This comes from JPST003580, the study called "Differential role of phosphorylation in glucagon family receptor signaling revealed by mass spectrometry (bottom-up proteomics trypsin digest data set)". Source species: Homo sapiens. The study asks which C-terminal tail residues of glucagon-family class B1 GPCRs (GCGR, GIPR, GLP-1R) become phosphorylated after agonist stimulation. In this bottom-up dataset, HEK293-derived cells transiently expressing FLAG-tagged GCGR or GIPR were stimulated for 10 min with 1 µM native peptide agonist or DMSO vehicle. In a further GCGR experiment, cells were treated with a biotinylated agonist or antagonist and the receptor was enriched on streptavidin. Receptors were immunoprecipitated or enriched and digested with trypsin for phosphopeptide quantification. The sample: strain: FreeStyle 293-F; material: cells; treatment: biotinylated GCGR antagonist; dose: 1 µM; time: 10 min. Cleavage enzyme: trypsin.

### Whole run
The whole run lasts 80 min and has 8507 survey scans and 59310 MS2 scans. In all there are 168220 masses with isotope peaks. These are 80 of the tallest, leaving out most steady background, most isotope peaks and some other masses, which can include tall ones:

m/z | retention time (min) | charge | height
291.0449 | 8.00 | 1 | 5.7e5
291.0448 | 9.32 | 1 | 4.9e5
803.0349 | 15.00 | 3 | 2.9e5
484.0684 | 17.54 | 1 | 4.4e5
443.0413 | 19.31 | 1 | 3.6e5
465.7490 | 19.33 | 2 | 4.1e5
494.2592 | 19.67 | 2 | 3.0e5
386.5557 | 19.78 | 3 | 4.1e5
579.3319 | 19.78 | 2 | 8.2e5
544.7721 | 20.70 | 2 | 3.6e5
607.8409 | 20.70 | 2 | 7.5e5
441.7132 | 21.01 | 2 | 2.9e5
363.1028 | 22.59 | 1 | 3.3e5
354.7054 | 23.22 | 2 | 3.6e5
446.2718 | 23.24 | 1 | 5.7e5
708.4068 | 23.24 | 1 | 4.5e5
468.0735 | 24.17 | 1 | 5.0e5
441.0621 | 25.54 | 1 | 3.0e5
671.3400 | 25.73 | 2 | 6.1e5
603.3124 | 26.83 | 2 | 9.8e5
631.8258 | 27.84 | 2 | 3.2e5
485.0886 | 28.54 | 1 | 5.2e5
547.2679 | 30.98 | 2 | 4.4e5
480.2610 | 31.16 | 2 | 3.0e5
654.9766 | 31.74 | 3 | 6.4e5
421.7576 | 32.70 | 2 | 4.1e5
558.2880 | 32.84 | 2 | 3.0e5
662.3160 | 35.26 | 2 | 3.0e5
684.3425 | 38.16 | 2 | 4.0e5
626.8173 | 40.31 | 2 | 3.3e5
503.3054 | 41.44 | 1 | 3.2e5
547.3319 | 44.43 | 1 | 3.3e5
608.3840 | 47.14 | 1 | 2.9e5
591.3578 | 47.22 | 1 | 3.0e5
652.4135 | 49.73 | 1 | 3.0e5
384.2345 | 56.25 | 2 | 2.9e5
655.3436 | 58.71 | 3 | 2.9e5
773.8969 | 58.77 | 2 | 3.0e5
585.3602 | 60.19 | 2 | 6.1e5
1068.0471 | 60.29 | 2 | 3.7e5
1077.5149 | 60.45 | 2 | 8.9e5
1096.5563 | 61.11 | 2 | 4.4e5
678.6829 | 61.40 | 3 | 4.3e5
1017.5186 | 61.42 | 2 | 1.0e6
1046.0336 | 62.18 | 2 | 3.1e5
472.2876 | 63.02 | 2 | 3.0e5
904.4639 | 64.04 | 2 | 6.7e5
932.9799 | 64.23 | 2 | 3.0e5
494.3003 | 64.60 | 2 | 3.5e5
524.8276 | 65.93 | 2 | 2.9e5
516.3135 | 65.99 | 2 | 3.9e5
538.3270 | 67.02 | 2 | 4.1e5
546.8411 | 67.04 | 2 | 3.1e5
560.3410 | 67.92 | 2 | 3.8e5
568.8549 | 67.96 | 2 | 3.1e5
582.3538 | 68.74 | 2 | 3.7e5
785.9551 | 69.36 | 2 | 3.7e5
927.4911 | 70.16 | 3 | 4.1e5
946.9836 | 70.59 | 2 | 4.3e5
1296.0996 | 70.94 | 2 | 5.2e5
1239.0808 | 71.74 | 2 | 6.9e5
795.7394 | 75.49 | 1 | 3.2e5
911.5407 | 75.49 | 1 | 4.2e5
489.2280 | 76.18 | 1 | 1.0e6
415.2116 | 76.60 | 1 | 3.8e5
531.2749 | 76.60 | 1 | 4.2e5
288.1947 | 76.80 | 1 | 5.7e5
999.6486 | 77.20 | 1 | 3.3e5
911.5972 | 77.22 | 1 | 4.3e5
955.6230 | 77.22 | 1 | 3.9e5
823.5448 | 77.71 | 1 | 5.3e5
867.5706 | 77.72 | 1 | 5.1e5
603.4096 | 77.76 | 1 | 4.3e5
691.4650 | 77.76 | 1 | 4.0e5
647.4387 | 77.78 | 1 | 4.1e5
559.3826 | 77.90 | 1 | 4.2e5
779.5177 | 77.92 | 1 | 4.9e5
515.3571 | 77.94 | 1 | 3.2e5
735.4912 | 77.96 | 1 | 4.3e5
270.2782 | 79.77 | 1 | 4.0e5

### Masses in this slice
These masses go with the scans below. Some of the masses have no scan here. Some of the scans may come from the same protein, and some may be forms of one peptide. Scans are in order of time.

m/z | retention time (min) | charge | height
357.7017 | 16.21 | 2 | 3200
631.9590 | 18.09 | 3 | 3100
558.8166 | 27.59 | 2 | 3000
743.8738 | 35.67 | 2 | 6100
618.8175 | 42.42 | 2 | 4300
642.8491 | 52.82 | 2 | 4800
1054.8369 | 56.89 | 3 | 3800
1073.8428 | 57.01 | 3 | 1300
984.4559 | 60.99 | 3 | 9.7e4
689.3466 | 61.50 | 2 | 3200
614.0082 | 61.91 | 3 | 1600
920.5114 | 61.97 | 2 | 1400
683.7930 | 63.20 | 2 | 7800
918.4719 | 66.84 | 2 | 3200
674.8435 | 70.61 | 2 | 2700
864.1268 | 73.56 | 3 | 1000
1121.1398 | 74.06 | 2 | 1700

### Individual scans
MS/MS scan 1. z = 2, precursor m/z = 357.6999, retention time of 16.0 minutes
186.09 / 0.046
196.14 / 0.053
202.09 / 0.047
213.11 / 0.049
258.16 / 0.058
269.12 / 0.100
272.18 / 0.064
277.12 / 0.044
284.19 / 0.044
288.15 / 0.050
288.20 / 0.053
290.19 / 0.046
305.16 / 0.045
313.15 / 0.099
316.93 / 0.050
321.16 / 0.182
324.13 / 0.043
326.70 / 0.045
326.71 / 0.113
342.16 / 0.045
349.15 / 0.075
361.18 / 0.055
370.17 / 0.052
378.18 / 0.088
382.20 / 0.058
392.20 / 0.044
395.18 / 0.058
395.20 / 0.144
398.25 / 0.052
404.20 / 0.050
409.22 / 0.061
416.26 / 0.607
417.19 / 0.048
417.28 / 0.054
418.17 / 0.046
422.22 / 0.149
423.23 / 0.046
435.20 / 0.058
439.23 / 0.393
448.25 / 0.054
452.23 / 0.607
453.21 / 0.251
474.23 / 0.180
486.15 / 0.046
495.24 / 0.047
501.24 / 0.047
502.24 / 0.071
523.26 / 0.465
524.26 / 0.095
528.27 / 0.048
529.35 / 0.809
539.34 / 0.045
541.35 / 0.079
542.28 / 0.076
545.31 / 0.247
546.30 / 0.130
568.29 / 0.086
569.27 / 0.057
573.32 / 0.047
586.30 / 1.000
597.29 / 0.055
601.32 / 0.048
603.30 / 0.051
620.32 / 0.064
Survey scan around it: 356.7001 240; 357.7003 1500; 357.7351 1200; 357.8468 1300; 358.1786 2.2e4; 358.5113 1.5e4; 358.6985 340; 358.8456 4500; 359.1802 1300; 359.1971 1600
Best match: no confident match

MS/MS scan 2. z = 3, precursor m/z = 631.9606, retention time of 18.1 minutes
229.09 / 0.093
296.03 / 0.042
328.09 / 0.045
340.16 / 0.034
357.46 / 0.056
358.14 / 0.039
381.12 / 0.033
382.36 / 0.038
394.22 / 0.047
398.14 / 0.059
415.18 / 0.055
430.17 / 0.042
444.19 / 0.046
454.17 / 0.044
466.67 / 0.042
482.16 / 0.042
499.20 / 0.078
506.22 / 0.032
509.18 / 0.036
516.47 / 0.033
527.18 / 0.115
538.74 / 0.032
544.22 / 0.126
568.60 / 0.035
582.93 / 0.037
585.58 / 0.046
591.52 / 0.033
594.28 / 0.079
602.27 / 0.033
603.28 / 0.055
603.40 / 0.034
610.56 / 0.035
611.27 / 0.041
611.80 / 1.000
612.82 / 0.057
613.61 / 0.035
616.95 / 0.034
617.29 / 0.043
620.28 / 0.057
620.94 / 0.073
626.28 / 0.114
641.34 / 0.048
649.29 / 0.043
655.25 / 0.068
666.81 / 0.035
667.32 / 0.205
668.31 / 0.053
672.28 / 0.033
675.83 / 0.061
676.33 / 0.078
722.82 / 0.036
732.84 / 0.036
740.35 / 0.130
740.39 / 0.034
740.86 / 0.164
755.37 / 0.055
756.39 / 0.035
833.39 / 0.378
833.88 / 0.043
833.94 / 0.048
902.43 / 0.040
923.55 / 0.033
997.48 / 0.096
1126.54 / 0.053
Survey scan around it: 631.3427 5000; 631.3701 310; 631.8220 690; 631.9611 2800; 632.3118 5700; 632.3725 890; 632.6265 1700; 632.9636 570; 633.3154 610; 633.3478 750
Best match: (cam)-GNWEQPQNQNQTQHK - more likely than not, 65%
Protein: Ubiquitin-associated protein 2-like (UBAP2L, Q14157), if the peptide is right
Ion assignments: internal PQN = 340.16, y3-H2O = 394.22, b3-NH3 = 398.14, b3 = 415.18, internal WEQ = 444.19, b4-NH3 = 527.18, b4 = 544.22, y10-NH3++ = 603.28, y10++ = 611.80, prec-NH3+++ = 626.28, y5 = 641.34, b5-NH3 = 655.25, y11-NH3++ = 667.32, b5 = 672.28, y11++ = 675.83, y11++ iso1 = 676.33, y12++ = 740.35, y12++ iso1 = 740.86, y13++ = 833.39, y8 = 997.48

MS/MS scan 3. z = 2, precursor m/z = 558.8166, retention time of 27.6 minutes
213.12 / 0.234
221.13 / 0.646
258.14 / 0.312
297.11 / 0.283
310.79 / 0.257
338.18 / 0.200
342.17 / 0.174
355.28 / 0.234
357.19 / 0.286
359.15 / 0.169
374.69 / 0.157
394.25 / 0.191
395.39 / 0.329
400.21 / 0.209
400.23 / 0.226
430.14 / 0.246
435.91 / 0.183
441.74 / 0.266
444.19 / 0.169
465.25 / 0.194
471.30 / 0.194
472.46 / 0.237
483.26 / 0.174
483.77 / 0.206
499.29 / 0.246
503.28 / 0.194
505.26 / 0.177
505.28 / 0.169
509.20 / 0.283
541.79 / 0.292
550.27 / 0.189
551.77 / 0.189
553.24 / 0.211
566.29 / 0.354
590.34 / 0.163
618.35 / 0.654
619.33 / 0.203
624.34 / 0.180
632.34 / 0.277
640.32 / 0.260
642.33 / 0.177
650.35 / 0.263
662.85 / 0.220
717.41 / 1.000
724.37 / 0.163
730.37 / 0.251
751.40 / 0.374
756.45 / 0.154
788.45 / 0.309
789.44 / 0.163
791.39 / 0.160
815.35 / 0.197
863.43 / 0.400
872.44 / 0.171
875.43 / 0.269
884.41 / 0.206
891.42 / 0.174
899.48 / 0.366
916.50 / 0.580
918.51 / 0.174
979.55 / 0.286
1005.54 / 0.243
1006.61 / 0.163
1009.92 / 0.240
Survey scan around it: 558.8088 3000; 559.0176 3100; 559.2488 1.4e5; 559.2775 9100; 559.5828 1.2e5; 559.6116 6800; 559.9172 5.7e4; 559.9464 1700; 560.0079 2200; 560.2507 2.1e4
Best match: LSQAVLTEQK - almost certain, 99%
Protein: Nuclear pore complex protein Nup205 (NUP205, Q92621)
Ion assignments: y2-NH3 = 258.14, b4 = 400.23, a5 = 471.30, b5 = 499.29, y4 = 505.26, y5 = 618.35, y6 = 717.41, y7 = 788.45, y8-NH3 = 899.48, y8 = 916.50

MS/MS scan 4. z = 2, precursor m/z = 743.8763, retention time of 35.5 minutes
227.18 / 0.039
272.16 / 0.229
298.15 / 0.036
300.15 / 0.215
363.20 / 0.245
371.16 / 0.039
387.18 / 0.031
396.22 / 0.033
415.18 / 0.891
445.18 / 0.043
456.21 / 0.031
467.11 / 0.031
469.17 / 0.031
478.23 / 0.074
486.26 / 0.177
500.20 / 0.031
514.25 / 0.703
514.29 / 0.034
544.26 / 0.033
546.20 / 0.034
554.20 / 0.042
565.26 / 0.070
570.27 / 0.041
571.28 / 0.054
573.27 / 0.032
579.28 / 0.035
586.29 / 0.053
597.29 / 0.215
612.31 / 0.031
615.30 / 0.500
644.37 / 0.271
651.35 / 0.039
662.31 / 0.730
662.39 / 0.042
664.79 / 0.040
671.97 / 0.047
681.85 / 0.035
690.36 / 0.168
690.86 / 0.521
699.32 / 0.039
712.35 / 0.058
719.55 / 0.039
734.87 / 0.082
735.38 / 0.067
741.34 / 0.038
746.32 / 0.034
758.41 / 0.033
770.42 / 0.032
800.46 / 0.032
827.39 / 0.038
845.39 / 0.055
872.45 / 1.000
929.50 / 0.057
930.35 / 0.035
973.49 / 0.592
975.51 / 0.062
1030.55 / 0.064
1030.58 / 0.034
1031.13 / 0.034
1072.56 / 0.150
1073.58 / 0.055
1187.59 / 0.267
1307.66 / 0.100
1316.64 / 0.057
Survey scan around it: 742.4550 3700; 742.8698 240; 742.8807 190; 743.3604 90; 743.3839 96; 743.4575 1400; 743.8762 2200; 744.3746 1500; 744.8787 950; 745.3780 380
Best match: (cam)-IEDVTPIPSDSTR - highly likely, 90%
Protein: Small ribosomal subunit protein uS11 (RPS14, P62263)
Ion assignments: a2 = 272.16, b2 = 300.15, y3 = 363.20, a3 = 387.18, b3 = 415.18, y4 = 478.23, a4 = 486.26, b4 = 514.25, y5 = 565.26, b5-H2O = 597.29, b5 = 615.30, y6 = 662.31, b6 = 712.35, prec-H2O++ = 734.87, y8 = 872.45, y9 = 973.49, y10 = 1072.56, y11 = 1187.59, y12 = 1316.64

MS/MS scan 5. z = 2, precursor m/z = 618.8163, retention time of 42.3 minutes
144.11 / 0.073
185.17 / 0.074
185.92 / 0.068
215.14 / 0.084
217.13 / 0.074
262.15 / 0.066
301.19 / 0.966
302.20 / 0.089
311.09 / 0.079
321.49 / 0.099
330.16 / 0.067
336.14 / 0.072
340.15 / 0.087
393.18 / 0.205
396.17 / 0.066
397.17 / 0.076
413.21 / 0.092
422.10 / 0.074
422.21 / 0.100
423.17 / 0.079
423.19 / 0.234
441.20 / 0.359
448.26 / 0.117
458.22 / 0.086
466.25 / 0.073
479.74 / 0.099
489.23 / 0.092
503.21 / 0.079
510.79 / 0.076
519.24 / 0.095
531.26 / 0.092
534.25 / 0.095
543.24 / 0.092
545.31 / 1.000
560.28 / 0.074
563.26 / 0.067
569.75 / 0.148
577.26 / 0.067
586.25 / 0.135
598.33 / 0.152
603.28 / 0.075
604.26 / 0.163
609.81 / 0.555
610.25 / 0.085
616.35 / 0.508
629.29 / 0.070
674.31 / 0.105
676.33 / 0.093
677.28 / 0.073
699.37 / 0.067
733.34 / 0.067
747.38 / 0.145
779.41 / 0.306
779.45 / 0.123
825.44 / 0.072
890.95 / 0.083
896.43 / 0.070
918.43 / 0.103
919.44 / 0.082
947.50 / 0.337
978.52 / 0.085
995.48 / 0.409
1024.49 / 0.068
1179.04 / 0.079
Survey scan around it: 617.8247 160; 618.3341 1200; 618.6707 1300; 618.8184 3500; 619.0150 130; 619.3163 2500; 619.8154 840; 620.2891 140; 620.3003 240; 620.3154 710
Best match: QLDTYAPFPGK - almost certain, 99%
Protein: Nuclear pore complex protein Nup205 (NUP205, Q92621)
Ion assignments: y3 = 301.19, internal LDT = 330.16, b3-NH3 = 340.15, b4-NH3 = 441.20, y4 = 448.26, y5 = 545.31, b5-H2O = 603.28, b5-NH3 = 604.26, prec-H2O++ = 609.81, y6 = 616.35, b6-H2O = 674.31, y7 = 779.41, b8-H2O = 918.43, y9 = 995.48

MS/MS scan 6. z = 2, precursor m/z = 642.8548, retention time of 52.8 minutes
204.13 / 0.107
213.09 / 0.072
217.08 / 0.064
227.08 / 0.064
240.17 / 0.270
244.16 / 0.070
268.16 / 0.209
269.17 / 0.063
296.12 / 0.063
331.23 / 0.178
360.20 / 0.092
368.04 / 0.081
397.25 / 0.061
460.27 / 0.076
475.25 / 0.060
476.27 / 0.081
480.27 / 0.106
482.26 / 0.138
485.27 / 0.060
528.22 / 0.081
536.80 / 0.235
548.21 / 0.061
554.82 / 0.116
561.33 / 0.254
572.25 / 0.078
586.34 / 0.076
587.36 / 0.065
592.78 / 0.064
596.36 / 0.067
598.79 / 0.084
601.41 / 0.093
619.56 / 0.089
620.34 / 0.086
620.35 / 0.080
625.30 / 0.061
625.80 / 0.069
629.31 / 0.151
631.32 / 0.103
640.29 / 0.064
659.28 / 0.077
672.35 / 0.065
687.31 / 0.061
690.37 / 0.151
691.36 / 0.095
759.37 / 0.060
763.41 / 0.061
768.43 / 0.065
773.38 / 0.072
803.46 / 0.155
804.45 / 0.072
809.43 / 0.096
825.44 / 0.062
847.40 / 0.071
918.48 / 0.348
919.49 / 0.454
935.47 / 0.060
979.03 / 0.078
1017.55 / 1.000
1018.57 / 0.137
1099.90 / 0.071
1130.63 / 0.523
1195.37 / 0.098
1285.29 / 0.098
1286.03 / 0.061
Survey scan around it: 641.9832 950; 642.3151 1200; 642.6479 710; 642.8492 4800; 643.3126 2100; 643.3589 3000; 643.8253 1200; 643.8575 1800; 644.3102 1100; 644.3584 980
Best match: none found

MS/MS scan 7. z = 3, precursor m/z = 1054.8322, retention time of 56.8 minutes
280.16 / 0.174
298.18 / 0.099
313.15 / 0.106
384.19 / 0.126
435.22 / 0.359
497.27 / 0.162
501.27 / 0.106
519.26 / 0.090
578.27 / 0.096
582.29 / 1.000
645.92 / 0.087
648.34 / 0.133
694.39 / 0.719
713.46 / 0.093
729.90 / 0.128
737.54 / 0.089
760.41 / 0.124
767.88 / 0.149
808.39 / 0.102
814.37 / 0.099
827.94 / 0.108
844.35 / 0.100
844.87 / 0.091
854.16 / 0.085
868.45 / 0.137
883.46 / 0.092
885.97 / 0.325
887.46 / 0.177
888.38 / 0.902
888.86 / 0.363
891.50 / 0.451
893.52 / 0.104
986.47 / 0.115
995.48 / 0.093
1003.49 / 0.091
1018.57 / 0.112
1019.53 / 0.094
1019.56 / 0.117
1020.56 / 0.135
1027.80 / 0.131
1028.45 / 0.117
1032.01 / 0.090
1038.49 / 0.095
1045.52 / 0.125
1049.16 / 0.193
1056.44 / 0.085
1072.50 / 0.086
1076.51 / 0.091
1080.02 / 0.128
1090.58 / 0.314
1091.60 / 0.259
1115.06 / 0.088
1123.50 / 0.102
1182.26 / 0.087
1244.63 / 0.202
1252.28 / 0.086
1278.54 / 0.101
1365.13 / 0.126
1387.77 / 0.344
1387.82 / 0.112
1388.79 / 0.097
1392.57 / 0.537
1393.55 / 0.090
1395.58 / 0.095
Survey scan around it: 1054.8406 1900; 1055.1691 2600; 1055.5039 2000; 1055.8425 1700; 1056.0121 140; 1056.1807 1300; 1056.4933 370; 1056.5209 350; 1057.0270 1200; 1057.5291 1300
Best match: TPSTMENDSSNLDPSQAPSLAQPLVFSNSK - highly likely, 90%
Protein: Ubiquitin-associated protein 2-like (UBAP2L, Q14157)
Ion assignments: internal PSL-H2O = 280.16, internal PSL = 298.18, internal PSQ = 313.15, internal PSQA = 384.19, y4 = 435.22, internal PSLAQ = 497.27, y9-H2O++ = 501.27, y5 = 582.29, y13++ = 694.39, y14++ = 729.90, y17++ = 885.97, y8 = 891.50, y9 = 1019.56, y9 iso1 = 1020.56, prec-NH3+++ = 1049.16, y10 = 1090.58, y13 = 1387.77, b13 = 1392.57

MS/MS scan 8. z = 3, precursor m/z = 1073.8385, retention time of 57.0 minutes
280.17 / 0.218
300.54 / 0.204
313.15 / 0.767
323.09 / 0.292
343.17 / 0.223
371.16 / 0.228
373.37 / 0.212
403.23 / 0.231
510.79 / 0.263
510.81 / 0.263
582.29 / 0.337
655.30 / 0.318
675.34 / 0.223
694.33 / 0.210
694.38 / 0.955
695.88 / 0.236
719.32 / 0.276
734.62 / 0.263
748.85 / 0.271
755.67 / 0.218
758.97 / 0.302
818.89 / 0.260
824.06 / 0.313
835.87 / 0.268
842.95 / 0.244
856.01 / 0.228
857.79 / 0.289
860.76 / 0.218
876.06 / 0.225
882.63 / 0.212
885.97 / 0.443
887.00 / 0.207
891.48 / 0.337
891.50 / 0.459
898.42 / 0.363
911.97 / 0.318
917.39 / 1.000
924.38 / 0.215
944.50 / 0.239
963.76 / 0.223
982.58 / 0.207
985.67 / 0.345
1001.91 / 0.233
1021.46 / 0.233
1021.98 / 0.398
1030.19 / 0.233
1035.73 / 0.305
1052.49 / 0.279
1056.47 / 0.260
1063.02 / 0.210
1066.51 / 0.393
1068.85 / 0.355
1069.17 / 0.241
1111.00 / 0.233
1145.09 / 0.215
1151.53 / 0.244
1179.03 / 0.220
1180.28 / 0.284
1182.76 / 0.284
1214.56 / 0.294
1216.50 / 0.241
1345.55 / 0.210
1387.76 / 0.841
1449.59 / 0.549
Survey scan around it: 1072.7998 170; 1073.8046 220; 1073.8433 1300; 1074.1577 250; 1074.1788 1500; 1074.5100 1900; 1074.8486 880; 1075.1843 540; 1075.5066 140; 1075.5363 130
Best match: (cam)-TPSTMENDSSNLDPSQAPSLAQPLVFSNSK - less likely, 30%
Protein: Ubiquitin-associated protein 2-like (UBAP2L, Q14157), if the peptide is right
Ion assignments: b3 = 343.17, y5 = 582.29, y13++ = 694.38, y17++ = 885.97, y8 = 891.50, y13 = 1387.76, b13 = 1449.59

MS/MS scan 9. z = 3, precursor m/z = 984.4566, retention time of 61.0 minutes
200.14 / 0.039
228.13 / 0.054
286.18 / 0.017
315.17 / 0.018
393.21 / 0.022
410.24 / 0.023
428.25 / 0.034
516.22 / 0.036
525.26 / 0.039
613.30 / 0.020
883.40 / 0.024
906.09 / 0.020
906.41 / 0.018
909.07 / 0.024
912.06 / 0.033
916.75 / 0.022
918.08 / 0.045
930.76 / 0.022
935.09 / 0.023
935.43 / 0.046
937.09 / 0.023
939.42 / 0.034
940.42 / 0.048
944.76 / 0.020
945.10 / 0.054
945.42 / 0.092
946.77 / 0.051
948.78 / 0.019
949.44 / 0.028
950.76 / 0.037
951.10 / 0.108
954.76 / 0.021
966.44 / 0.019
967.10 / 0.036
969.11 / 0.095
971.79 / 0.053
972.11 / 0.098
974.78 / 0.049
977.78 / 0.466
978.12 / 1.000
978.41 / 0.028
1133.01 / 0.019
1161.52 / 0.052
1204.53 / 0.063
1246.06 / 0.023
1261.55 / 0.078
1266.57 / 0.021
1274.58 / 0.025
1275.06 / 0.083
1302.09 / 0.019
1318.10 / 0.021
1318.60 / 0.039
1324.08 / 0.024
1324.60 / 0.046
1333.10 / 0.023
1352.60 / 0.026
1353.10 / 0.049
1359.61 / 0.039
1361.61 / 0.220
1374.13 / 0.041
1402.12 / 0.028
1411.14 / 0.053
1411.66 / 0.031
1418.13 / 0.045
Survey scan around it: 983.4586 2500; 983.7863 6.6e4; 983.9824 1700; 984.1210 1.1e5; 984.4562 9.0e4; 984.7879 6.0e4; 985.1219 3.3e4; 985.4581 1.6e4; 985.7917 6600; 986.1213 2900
Best match: GSSFHRIIPQFMC(cam)QGGDFTNHNGTGGK selected as M+1 - about even, 50%
Protein: Peptidyl-prolyl cis-trans isomerase E (PPIE, Q9UNP9), if the peptide is right
Ion assignments: b7++ = 393.21, b5 = 516.22, prec-H2O+++ = 978.12, y18++ = 978.41, y12 = 1204.53, y13 = 1261.55, b22++ = 1266.57, b25++ = 1374.13

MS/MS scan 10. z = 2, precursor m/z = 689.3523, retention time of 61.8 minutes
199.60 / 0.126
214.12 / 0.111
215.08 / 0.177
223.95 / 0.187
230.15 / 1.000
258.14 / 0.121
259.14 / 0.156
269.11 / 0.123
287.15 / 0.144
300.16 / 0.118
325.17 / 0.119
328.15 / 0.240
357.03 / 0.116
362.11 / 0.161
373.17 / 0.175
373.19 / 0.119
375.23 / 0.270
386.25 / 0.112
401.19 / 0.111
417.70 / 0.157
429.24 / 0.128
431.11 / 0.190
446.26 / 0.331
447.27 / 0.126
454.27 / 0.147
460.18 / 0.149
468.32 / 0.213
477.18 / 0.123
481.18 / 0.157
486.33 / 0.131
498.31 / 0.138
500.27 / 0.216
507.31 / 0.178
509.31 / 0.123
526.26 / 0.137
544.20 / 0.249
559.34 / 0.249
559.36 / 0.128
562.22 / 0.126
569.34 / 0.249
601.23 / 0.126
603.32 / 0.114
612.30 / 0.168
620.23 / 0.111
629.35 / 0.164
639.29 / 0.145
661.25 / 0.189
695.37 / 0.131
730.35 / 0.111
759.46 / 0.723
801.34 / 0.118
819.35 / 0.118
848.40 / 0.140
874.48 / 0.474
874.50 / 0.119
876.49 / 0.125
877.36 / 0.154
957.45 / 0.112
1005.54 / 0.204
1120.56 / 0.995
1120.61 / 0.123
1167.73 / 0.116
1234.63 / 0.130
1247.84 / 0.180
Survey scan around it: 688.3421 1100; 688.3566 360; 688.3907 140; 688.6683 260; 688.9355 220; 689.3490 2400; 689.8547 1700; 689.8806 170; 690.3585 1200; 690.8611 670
Best match: (cam)-SLDMDSIIAEVK - about even, 55%
Protein: Keratin, type II cytoskeletal 8 (KRT8, P05787) (or a close relative), if the peptide is right
Ion assignments: a2 = 230.15, b2 = 258.14, internal AEV = 300.16, b3 = 373.17, y3 = 375.23, y4-NH3 = 429.24, y4 = 446.26, y5 = 559.34, b5-H2O = 601.23, y7 = 759.46, b7-H2O = 801.34, b7 = 819.35, y8 = 874.48, y9 = 1005.54, y10 = 1120.56

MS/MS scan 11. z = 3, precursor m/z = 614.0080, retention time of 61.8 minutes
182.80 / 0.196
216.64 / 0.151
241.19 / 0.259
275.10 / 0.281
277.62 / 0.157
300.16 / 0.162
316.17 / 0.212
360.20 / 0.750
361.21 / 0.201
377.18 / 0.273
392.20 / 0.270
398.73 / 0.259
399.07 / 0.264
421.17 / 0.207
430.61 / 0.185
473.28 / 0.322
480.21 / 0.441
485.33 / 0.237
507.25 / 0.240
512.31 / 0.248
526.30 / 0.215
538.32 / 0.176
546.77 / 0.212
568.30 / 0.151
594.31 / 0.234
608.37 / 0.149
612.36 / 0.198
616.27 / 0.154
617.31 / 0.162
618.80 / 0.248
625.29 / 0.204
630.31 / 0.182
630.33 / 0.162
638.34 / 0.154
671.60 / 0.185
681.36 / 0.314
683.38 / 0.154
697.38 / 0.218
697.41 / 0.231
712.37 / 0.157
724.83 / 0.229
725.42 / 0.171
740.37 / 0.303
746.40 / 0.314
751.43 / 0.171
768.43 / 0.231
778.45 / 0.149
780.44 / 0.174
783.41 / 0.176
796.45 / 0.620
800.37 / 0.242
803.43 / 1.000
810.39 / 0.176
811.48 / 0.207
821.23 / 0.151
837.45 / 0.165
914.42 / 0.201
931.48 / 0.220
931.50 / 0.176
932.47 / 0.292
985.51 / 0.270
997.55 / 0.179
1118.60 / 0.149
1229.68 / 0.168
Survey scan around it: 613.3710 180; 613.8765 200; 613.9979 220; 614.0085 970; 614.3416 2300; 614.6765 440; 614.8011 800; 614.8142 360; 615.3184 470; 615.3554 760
Best match: VLVAEVNALQGMAAIGQR - highly likely, 90%
Protein: Nuclear pore complex protein Nup205 (NUP205, Q92621)
Ion assignments: y3 = 360.20, y4 = 473.28, b5 = 512.31, b7 = 725.42, y7 = 746.40, b8-H2O = 778.45, b8 = 796.45, y8 = 803.43, y9 = 931.48

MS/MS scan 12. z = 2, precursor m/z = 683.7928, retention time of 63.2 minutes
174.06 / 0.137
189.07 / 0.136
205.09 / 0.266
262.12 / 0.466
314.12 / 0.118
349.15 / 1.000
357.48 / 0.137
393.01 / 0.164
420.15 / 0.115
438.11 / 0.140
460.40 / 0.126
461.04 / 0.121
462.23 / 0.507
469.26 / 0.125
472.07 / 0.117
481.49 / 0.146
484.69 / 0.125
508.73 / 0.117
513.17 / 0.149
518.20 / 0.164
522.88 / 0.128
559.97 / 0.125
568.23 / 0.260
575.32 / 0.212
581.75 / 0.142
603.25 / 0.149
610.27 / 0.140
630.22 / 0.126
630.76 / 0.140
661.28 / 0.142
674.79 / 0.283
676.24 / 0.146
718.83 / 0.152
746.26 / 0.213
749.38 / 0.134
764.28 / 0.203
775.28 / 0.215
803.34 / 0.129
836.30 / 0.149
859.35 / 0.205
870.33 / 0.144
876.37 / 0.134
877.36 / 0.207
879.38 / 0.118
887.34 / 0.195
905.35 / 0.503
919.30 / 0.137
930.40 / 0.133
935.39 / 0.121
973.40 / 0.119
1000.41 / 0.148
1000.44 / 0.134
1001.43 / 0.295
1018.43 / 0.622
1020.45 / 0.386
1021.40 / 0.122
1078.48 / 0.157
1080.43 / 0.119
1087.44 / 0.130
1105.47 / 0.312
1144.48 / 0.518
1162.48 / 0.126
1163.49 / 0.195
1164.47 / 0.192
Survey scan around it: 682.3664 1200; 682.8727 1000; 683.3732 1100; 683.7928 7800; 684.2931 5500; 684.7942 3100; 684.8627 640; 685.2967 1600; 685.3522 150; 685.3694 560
Best match: no confident match

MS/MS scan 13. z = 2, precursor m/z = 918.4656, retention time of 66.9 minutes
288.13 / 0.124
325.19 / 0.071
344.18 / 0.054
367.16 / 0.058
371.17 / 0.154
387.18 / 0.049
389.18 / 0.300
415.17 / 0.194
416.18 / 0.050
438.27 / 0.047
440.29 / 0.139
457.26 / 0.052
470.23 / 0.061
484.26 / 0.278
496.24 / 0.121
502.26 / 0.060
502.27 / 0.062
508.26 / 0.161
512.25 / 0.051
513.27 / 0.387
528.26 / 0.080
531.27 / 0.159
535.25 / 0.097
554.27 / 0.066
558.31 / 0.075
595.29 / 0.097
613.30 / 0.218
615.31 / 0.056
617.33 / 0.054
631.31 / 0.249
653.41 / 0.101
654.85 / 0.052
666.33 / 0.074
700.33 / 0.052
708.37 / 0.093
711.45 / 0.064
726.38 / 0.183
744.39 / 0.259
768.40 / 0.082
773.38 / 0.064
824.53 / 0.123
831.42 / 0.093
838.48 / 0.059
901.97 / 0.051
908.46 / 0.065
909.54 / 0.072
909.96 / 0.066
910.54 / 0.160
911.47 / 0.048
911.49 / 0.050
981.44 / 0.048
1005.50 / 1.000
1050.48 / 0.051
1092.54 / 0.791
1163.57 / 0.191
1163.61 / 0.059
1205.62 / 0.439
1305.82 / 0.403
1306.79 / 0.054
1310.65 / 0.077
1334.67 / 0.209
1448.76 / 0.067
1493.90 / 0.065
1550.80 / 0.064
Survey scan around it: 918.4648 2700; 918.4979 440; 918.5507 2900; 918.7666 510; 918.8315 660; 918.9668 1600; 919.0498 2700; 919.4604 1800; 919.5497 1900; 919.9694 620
Best match: TWTLELSPELASMTTR - almost certain, 99%
Protein: Nuclear pore complex protein Nup205 (NUP205, Q92621)
Ion assignments: b2 = 288.13, b3-H2O = 371.17, b3 = 389.18, internal TLEL = 457.26, b4-H2O = 484.26, b4 = 502.27, y4 = 508.26, y5 = 595.29, b5-H2O = 613.30, b5 = 631.31, y6 = 666.33, b6-H2O = 726.38, b6 = 744.39, b7 = 831.42, y8 = 908.46, prec-NH3++ = 909.96, y9 = 1005.50, y10 = 1092.54, y11 = 1205.62, b12-H2O = 1310.65, y12 = 1334.67

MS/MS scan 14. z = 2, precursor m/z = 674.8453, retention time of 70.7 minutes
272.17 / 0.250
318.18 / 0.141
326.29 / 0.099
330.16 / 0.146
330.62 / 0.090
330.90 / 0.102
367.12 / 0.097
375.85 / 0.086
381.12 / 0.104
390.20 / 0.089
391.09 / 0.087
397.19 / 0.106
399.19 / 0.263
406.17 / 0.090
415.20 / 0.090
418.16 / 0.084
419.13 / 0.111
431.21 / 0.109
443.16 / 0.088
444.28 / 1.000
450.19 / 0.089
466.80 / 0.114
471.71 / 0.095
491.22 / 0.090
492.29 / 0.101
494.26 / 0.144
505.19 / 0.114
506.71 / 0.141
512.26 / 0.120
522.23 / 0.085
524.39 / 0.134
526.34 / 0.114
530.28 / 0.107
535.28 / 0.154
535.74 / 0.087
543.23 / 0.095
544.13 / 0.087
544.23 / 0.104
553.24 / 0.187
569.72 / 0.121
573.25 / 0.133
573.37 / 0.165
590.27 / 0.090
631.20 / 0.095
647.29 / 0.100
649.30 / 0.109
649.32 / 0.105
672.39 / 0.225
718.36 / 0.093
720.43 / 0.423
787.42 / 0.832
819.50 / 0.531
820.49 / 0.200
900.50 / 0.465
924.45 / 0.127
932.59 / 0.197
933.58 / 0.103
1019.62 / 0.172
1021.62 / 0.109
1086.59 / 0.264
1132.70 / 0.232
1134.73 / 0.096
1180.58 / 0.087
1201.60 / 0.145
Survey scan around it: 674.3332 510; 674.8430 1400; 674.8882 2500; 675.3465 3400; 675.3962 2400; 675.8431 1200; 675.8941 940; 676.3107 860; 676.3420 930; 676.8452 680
Best match: FDWLDLDPLSK - almost certain, 99%
Protein: Phosphatidylinositol 4-phosphate 3-kinase C2 domain-containing subunit alpha (PIK3C2A, O00443)
Ion assignments: internal DWL = 415.20, y4 = 444.28, y9-NH3++ = 535.28, y6 = 672.39, y7 = 787.42, y8 = 900.50, y9 = 1086.59, y10 = 1201.60

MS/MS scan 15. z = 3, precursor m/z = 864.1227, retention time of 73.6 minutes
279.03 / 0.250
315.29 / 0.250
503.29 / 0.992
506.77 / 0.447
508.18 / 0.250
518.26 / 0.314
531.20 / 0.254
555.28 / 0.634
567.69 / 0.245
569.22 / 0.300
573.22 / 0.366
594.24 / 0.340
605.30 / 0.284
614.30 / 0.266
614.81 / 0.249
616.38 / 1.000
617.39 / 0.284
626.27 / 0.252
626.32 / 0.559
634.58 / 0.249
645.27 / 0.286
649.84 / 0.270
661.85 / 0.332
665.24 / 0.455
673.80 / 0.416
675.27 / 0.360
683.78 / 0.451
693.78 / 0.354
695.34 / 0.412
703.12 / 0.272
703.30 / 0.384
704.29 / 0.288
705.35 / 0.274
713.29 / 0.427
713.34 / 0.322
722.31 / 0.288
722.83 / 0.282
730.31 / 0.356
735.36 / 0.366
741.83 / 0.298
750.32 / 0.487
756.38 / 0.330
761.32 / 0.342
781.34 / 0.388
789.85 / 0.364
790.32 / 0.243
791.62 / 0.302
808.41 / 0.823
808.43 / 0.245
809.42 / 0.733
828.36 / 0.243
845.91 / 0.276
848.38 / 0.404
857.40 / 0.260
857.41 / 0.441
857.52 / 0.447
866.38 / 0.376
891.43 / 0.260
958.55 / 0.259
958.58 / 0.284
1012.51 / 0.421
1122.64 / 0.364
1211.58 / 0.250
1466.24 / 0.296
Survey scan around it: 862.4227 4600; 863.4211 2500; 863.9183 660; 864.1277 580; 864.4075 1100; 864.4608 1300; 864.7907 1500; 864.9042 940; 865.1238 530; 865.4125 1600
Best match: (cam)-SPEIAASLWQSLEYTQILQTVR - less likely, 35%
Protein: Nuclear pore complex protein Nup205 (NUP205, Q92621), if the peptide is right
Ion assignments: y4 = 503.29, b5 = 555.28, y5 = 616.38, b6 = 626.32, b7-H2O = 695.34, b7 = 713.34, b8-H2O = 808.41, y7 = 857.52, y8 = 958.58, b9 = 1012.51

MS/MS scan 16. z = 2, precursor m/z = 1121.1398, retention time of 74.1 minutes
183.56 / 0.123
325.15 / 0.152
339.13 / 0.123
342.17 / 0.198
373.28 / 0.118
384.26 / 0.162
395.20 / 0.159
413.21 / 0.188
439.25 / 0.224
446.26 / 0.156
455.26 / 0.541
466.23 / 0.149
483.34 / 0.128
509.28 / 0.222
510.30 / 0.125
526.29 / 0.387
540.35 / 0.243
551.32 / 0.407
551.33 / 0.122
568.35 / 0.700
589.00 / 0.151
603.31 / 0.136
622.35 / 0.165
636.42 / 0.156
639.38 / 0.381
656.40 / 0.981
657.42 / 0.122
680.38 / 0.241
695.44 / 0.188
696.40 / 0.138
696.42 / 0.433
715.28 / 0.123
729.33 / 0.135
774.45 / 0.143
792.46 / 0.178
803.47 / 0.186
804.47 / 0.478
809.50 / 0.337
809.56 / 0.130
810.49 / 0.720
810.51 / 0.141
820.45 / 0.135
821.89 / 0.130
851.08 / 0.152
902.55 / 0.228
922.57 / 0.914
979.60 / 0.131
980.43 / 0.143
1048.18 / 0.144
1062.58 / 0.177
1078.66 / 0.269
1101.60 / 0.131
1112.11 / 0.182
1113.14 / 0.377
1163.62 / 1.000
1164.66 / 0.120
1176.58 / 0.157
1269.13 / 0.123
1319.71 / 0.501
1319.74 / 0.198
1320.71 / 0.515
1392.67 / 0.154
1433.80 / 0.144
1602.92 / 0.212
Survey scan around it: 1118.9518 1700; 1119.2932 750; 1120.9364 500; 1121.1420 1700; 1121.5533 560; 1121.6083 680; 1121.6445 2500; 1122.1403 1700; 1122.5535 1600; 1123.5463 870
Best match: LINGGIAGLIGVTC(cam)VFPIDLAK - almost certain, 99%
Protein: Mitochondrial glutamate carrier 1 (SLC25A22, Q9H936)
Ion assignments: y4 = 446.26, b5 = 455.26, b6-NH3 = 551.32, b6 = 568.35, b7-NH3 = 622.35, b7 = 639.38, y6 = 656.40, b8 = 696.40, b9-NH3 = 792.46, y7 = 803.47, b9 = 809.50, y8 = 902.55, b10 = 922.57, b11 = 979.60, y9 = 1062.58, b12 = 1078.66, prec-H2O++ = 1112.11, y10 = 1163.62, y12 = 1319.71, y12 iso1 = 1320.71

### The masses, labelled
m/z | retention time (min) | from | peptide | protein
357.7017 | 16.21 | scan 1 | unassigned | -
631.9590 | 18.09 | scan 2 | (cam)-GNWEQPQNQNQTQHK (uncertain) | UBAP2L, if the peptide is right
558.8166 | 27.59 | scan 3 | LSQAVLTEQK | NUP205
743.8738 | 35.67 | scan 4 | (cam)-IEDVTPIPSDSTR | RPS14
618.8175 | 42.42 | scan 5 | QLDTYAPFPGK | NUP205
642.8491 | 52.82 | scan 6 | unassigned | -
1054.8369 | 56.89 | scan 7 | TPSTMENDSSNLDPSQAPSLAQPLVFSNSK | UBAP2L
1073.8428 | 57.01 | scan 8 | (cam)-TPSTMENDSSNLDPSQAPSLAQPLVFSNSK (only a guess) | UBAP2L, if the peptide is right
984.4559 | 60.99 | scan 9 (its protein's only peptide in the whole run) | GSSFHRIIPQFMC(cam)QGGDFTNHNGTGGK selected as M+1 (uncertain) | PPIE, if the peptide is right (rests on one peptide)
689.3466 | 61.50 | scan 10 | (cam)-SLDMDSIIAEVK (uncertain) | KRT8 (or a close relative), if the peptide is right
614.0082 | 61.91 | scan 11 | VLVAEVNALQGMAAIGQR | NUP205
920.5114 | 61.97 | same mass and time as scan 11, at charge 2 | VLVAEVNALQGMAAIGQR | NUP205
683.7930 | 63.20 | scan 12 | unassigned | -
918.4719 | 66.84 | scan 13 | TWTLELSPELASMTTR | NUP205
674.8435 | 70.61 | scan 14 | FDWLDLDPLSK | PIK3C2A
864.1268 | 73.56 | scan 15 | (cam)-SPEIAASLWQSLEYTQILQTVR (only a guess) | NUP205, if the peptide is right
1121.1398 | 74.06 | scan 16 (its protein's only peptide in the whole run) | LINGGIAGLIGVTC(cam)VFPIDLAK | SLC25A22 (rests on one peptide)

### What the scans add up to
- Scans 3, 5, 11 and 13: 4 peptides of Nuclear pore complex protein Nup205 (NUP205, Q92621). These scans cover residues 157-172, 829-839, 1235-1252 and 1346-1355 of its 2012 residues. Scan 15 may belong here too.